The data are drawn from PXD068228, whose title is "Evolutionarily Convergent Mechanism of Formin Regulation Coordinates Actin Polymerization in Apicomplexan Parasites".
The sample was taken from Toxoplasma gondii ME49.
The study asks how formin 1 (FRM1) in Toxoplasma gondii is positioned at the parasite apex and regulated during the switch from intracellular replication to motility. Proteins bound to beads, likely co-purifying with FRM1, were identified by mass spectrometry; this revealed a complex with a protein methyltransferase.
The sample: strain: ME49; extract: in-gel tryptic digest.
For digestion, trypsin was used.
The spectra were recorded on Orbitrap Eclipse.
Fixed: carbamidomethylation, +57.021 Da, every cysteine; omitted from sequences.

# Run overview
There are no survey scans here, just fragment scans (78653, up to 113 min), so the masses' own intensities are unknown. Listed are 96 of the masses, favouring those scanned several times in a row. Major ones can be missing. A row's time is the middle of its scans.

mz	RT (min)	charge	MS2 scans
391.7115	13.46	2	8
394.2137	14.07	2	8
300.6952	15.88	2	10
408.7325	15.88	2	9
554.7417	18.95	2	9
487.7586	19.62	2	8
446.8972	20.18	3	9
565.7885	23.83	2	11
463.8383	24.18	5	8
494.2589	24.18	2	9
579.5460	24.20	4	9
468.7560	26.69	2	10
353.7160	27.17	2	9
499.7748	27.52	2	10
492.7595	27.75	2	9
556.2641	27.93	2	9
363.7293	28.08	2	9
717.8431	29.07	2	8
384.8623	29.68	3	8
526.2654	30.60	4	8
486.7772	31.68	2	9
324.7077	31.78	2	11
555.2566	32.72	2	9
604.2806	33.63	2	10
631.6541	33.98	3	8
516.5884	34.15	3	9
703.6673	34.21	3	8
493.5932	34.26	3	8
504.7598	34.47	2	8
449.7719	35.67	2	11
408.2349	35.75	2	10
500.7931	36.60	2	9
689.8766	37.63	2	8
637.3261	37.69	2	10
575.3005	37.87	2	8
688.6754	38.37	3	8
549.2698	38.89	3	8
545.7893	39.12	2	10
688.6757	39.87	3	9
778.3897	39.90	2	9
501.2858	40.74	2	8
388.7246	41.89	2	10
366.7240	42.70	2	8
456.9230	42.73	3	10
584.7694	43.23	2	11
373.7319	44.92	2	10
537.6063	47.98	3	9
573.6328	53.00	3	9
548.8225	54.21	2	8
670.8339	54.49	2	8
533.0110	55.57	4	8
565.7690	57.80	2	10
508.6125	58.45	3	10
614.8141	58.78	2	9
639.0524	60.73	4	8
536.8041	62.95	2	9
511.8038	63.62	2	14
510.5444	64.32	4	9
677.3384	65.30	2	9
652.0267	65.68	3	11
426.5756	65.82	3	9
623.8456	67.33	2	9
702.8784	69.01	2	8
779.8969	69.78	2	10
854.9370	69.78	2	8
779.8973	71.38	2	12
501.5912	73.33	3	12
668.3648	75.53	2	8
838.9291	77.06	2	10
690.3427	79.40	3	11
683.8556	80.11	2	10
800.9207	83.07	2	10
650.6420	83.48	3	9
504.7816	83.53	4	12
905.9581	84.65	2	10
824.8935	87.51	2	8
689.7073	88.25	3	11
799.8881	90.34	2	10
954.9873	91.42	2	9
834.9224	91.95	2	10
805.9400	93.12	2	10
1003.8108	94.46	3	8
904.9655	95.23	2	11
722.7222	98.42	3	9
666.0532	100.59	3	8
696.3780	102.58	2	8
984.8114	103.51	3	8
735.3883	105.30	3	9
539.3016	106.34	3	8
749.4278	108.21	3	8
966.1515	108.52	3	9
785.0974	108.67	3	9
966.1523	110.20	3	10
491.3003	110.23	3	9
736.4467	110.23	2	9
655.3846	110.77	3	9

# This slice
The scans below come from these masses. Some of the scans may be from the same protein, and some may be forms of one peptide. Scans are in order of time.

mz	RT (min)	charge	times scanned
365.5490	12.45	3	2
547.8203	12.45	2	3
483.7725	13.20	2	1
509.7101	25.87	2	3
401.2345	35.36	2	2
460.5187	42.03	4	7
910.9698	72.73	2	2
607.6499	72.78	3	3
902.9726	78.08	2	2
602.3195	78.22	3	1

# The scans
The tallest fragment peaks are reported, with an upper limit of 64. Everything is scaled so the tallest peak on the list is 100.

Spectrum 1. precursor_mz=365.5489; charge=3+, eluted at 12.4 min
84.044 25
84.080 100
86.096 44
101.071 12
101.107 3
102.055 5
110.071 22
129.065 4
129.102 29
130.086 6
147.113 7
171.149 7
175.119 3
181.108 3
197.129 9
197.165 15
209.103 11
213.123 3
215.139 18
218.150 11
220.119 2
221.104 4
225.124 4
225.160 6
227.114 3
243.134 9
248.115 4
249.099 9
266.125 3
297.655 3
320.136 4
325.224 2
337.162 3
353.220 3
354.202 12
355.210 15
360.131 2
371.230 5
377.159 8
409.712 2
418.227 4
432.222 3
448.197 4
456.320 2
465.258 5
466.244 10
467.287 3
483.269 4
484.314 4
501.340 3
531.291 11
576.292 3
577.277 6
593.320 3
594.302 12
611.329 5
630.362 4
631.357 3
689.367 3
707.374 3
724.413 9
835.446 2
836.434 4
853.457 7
Shortlist:
* KIELQQHAK (prob. 99%)
Source protein: Ribosomal protein RPL37A (RPL37A, A0A125YTT4)
Labelled peaks: y1 147.113; y2 218.150; y3 355.210; y4 483.269; y5 611.329; y6 724.413; y7 853.457; b3 371.230; b4 484.314; y1-H2O 129.102; y1-NH3 130.086; y4-H2O 465.258; y4-NH3 466.244; y5-NH3 594.302; y5-NH3^2 297.655; y7-H2O 835.446; y7-NH3 836.434; y7-H2O^2 418.227; b2-NH3 225.160; b3-H2O 353.220; b3-NH3 354.202; b4-NH3 467.287; a1 101.107; a4 456.320; QHA internal 337.162; imm. E-H2O 84.044; imm. K-NH3 84.080; imm. L/I 86.096; imm. Q 101.071; imm. E 102.055; imm. H 110.071

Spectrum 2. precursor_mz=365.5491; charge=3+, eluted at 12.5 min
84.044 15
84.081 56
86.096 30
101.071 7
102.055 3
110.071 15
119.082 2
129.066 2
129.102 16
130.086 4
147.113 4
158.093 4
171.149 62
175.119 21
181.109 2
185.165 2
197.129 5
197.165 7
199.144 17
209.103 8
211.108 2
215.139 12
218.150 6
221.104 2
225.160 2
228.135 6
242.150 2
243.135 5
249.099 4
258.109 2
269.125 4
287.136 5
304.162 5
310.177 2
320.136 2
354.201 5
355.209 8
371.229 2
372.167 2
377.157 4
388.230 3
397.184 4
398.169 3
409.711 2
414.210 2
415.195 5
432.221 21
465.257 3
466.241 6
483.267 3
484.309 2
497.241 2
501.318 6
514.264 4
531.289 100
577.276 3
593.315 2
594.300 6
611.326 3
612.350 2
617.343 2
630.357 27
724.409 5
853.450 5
The same precursor as scan 1 and at about the same time. The peaks in common include scan 1's b4, y1, y2, y3, y4, y5, y6 and y7.
Shortlist:
* KIELQQHAK (prob. 99%)
Source protein: Ribosomal protein RPL37A (RPL37A, A0A125YTT4)
Labelled peaks: y1 147.113; y2 218.150; y3 355.209; y4 483.267; y5 611.326; y6 724.409; y7 853.450; b3 371.229; b4 484.309; y1-H2O 129.102; y1-NH3 130.086; y4-H2O 465.257; y4-NH3 466.241; y5-NH3 594.300; b2-NH3 225.160; b3-NH3 354.201; imm. E-H2O 84.044; imm. K-NH3 84.081; imm. L/I 86.096; imm. Q 101.071; imm. E 102.055; imm. H 110.071

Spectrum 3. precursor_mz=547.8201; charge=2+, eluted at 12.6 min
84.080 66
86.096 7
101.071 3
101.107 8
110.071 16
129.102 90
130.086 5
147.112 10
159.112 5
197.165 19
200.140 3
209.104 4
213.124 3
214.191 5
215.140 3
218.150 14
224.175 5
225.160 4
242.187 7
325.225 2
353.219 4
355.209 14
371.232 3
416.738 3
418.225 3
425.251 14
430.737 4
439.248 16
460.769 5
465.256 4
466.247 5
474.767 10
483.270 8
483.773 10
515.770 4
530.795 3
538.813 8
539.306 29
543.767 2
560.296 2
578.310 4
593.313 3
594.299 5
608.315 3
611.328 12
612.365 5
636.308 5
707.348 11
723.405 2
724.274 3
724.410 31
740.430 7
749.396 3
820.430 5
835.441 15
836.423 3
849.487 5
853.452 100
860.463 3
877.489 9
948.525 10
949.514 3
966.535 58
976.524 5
The same neutral mass as scan 2, at another charge and at about the same time. Shared peaks include that scan's b3, y1, y2, y3, y4, y5, y6 and y7.
Shortlist:
* KIELQQHAK (prob. 99%)
Source protein: Ribosomal protein RPL37A (RPL37A, A0A125YTT4)
Labelled peaks: y1 147.112; y2 218.150; y3 355.209; y4 483.270; y5 611.328; y6 724.410; y7 853.452; y8 966.535; y8^2 483.773; b2 242.187; b3 371.232; b6 740.430; b7 877.489; b7^2 439.248; b8 948.525; b8^2 474.767; y1-H2O 129.102; y1-NH3 130.086; y2-H2O 200.140; y4-H2O 465.256; y5-NH3 594.299; y7-H2O 835.441; y7-NH3 836.423; y7-H2O^2 418.225; y8-NH3 949.514; b2-H2O 224.175; b2-NH3 225.160; b3-H2O 353.219; b6-NH3 723.405; b7-NH3 860.463; b7-NH3^2 430.737; a1 101.107; a2 214.191; parent-H2O^2 538.813; parent-NH3^2 539.306; HA internal 209.104; imm. K-NH3 84.080; imm. L/I 86.096; imm. Q 101.071; imm. H 110.071

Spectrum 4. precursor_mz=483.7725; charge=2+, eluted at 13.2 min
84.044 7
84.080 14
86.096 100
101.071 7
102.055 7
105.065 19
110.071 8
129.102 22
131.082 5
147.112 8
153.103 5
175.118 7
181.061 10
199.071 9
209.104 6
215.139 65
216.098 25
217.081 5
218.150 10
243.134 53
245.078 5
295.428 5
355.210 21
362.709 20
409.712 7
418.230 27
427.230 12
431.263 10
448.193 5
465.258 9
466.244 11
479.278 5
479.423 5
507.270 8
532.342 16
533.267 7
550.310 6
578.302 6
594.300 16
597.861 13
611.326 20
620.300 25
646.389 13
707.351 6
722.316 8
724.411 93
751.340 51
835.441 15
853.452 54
Relative to scan 1, the neutral mass is about 128.09 Da lighter. The peaks in common include that scan's y1, y2, y3, y5, y6 and y7. Shifted by that mass: scan 1's b3 to 243.134 (b2 here).
Shortlist:
* IELQQHAK (prob. 99%)
Source protein: Ribosomal protein RPL37A (RPL37A, A0A125YTT4)
Labelled peaks: y1 147.112; y2 218.150; y3 355.210; y5 611.326; y6 724.411; y6^2 362.709; y7 853.452; y7^2 427.230; b2 243.134; y1-H2O 129.102; y4-H2O 465.258; y4-NH3 466.244; y5-NH3 594.300; y7-H2O 835.441; a2 215.139; HA internal 209.104; LQQH internal 507.270; imm. E-H2O 84.044; imm. K-NH3 84.080; imm. L/I 86.096; imm. Q 101.071; imm. E 102.055; imm. H 110.071

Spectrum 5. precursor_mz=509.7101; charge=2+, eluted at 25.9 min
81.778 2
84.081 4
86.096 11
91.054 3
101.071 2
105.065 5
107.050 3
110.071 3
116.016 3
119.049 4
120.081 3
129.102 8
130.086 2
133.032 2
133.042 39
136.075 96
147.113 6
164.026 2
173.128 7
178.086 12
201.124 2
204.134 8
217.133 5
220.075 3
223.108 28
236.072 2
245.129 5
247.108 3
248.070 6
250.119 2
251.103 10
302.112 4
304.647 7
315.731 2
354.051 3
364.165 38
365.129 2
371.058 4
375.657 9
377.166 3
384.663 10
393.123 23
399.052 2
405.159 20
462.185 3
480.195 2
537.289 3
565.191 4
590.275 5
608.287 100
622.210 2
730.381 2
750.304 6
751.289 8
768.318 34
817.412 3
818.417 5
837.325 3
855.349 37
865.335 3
Shortlist:
* YSCPFCGK (prob. 99%)
Source protein: Ribosomal protein RPL37A (RPL37A, A0A125YTT4)
Labelled peaks: y1 147.113; y2 204.134; y3 364.165; y5 608.287; y5^2 304.647; y6 768.318; y6^2 384.663; y7 855.349; b2 251.103; y1-H2O 129.102; y1-NH3 130.086; y6-NH3 751.289; b3-H2O 393.123; a2 223.108; PF-CO internal 217.133; SC-CO internal 220.075; PF internal 245.129; SC internal 248.070; FCG internal 365.129; CPF internal 405.159; CPFC internal 565.191; imm. K-NH3 84.081; imm. F 120.081; imm. C(cam) 133.042; imm. Y 136.075

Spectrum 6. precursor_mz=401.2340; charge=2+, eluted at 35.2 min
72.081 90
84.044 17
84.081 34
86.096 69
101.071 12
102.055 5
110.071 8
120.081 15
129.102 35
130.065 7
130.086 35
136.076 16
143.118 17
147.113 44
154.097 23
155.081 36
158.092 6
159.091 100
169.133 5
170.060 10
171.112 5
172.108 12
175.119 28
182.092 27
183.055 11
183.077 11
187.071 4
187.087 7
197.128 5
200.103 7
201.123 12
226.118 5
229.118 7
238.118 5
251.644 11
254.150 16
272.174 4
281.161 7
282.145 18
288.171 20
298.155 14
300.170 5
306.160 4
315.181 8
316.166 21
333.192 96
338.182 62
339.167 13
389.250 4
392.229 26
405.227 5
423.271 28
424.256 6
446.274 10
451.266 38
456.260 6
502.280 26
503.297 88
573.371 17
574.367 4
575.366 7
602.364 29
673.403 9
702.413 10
Shortlist:
* QAVGIWK (prob. 99%)
Source protein: Ribosomal protein RPL37A (RPL37A, A0A125YTT4)
Labelled peaks: y1 147.113; y2 333.192; y3 446.274; y4 503.297; y5 602.364; y6 673.403; b2 200.103; y1-H2O 129.102; y1-NH3 130.086; y2-H2O 315.181; y2-NH3 316.166; b2-H2O 182.092; b2-NH3 183.077; b3-H2O 281.161; b3-NH3 282.145; b4-H2O 338.182; b4-NH3 339.167; b5-H2O 451.266; a1 101.071; a2 172.108; parent-H2O^2 392.229; AV-CO internal 143.118; AV internal 171.112; IW-CO internal 272.174; IW internal 300.170; VGIW internal 456.260; imm. V 72.081; imm. Q-NH3 84.044; imm. K-NH3 84.081; imm. L/I 86.096; imm. W 159.091

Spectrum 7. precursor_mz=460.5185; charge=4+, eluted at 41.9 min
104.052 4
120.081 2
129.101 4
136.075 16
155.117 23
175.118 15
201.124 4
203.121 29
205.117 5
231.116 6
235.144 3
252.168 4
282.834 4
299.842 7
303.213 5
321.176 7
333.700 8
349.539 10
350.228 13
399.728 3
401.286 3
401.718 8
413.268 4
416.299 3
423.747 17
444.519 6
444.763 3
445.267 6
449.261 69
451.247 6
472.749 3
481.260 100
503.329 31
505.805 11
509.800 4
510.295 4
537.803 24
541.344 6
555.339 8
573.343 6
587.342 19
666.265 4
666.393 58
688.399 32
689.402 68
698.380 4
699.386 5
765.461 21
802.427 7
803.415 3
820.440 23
Shortlist: no peptide assigned

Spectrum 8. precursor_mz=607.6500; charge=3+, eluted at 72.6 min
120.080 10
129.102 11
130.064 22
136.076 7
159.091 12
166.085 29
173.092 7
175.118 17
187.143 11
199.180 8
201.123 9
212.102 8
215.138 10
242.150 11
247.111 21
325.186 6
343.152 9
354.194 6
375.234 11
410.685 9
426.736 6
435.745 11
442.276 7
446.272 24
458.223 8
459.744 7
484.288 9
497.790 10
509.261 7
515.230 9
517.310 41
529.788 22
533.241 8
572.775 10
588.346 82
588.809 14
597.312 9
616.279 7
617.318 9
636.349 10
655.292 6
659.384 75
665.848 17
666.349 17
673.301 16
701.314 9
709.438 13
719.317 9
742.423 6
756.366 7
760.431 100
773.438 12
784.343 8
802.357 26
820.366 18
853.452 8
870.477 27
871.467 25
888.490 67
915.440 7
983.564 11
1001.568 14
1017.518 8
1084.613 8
Shortlist:
* VM(+15.99)TGGAWTLQTAAAATVR (prob. 99%)
Source protein: Ribosomal protein RPL37A (RPL37A, A0A125YTT4)
Labelled peaks: y1 175.118; y3 375.234; y4 446.272; y5 517.310; y6 588.346; y7 659.384; y8 760.431; y9 888.490; y10 1001.568; b2 247.111; b6 533.241; b7 719.317; b8 820.366; y8-H2O 742.423; y9-H2O 870.477; y9-NH3 871.467; y9-H2O^2 435.745; y10-H2O 983.564; y11-H2O 1084.613; b6-H2O 515.230; b7-H2O 701.314; b8-CH4SO 756.366; b8-H2O 802.357; b9-H2O 915.440; TA internal 173.092; TL-CO internal 187.143; TV internal 201.123; TL internal 215.138; LQ internal 242.150; imm. W 159.091

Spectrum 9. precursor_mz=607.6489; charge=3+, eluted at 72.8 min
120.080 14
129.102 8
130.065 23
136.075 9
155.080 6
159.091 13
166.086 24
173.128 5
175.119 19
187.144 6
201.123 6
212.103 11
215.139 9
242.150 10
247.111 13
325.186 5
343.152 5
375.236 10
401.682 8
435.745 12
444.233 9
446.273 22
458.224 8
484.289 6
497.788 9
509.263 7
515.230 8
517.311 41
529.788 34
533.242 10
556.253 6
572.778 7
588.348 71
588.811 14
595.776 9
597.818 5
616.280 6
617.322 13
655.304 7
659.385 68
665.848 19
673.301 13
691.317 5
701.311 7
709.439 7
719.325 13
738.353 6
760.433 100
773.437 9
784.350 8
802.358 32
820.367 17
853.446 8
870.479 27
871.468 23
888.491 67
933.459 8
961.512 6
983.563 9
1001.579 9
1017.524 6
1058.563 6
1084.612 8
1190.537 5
Same precursor as scan 8 and at about the same time. Recurring here: that scan's y3, y4, y5, y6, y7, y8, y9 and y10.
Shortlist:
* VM(+15.99)TGGAWTLQTAAAATVR (prob. 99%)
Source protein: Ribosomal protein RPL37A (RPL37A, A0A125YTT4)
Labelled peaks: y1 175.119; y3 375.236; y4 446.273; y5 517.311; y6 588.348; y7 659.385; y8 760.433; y9 888.491; y10 1001.579; b2 247.111; b6 533.242; b7 719.325; b8 820.367; b9 933.459; y9-H2O 870.479; y9-NH3 871.468; y9-H2O^2 435.745; y10-H2O 983.563; y11-H2O 1084.612; b6-H2O 515.230; b7-H2O 701.311; b8-H2O 802.358; TV-CO internal 173.128; TL-CO internal 187.144; TV internal 201.123; TL internal 215.139; LQ internal 242.150; imm. W 159.091

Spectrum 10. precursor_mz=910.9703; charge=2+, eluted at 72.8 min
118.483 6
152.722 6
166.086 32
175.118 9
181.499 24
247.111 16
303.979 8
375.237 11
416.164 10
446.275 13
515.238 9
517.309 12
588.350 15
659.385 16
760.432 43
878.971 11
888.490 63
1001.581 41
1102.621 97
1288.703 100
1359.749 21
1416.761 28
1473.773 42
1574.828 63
The same neutral mass as scan 9, at another charge and at about the same time. Recurring here: scan 9's y3, y4, y5, y6, y7, y8, y9 and y10.
Shortlist:
* VM(+15.99)TGGAWTLQTAAAATVR (prob. 99%)
Source protein: Ribosomal protein RPL37A (RPL37A, A0A125YTT4)
Labelled peaks: y1 175.118; y3 375.237; y4 446.275; y5 517.309; y6 588.350; y7 659.385; y8 760.432; y9 888.490; y10 1001.581; y11 1102.621; y12 1288.703; y13 1359.749; y14 1416.761; y15 1473.773; y16 1574.828; b2 247.111; parent-CH4SO^2 878.971

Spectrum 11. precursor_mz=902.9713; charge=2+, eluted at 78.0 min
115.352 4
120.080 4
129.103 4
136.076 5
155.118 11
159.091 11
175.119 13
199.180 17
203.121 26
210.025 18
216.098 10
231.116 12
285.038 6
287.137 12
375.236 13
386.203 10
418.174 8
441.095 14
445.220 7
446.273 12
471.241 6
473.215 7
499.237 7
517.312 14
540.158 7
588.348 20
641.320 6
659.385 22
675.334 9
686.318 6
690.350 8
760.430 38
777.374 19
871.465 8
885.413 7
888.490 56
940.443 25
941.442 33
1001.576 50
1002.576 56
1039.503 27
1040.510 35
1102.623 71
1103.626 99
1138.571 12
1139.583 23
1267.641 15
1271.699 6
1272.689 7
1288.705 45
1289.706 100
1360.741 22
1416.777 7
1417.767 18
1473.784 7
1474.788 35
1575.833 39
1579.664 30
Against scan 9, this peptide measures about 16.00 Da lighter. Shared peaks include scan 9's y3, y4, y5, y6, y7, y8, y9 and y10. Moved by the same mass: that scan's b2 to 231.116.
Shortlist:
* VMTGGAWTLQTAAAATVR (prob. 99%)
Source protein: Ribosomal protein RPL37A (RPL37A, A0A125YTT4)
Labelled peaks: y1 175.119; y3 375.236; y4 446.273; y5 517.312; y6 588.348; y7 659.385; y8 760.430; y9 888.490; y10 1001.576; y11 1102.623; y12 1288.705; y15 1473.784; b2 231.116; y9-NH3 871.465; b6-H2O 499.237; a2 203.121; TGG internal 216.098; TGGA internal 287.137; imm. W 159.091; y10 isotope 1002.576

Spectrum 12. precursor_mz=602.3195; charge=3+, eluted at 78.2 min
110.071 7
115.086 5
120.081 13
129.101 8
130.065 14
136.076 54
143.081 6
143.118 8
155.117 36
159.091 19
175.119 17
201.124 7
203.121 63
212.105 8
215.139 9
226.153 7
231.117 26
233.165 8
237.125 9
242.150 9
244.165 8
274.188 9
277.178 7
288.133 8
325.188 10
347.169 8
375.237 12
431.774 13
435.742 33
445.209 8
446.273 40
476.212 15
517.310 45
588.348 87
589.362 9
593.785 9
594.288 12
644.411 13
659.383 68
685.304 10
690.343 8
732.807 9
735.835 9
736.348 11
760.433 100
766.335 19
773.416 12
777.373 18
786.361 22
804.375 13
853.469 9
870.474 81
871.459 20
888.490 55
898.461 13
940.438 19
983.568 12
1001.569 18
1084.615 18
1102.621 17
The same neutral mass as scan 11, at another charge and at about the same time. The peaks in common include that scan's y4, y5, y6, y7, y8, y9, y10 and y11.
Shortlist:
* VMTGGAWTLQTAAAATVR (prob. 99%)
Source protein: Ribosomal protein RPL37A (RPL37A, A0A125YTT4)
Labelled peaks: y1 175.119; y2 274.188; y3 375.237; y4 446.273; y5 517.310; y6 588.348; y7 659.383; y8 760.433; y9 888.490; y10 1001.569; y11 1102.621; b2 231.117; b8 804.375; y9-H2O 870.474; y9-NH3 871.459; y9-H2O^2 435.742; y10-H2O 983.568; y11-H2O 1084.615; b8-H2O 786.361; a2 203.121; AA-CO internal 115.086; AA internal 143.081; TV internal 201.124; TL internal 215.139; LQ internal 242.150; WT internal 288.133; imm. W 159.091

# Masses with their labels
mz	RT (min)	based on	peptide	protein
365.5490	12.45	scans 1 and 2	KIELQQHAK	RPL37A
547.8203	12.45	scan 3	KIELQQHAK	RPL37A
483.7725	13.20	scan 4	IELQQHAK	RPL37A
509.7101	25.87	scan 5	YSCPFCGK	RPL37A
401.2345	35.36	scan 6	QAVGIWK	RPL37A
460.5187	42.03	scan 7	unlabelled	-
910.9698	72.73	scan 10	VM(+15.99)TGGAWTLQTAAAATVR	RPL37A
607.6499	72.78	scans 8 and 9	VM(+15.99)TGGAWTLQTAAAATVR	RPL37A
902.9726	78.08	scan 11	VMTGGAWTLQTAAAATVR	RPL37A
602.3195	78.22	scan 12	VMTGGAWTLQTAAAATVR	RPL37A

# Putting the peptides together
- Scans 1, 2, 3, 4, 5, 6, 8, 9, 10, 11 and 12: 5 peptides of Ribosomal protein RPL37A (RPL37A, A0A125YTT4). These scans cover residues 28-44, 50-56 and 63-80 of its 96 residues.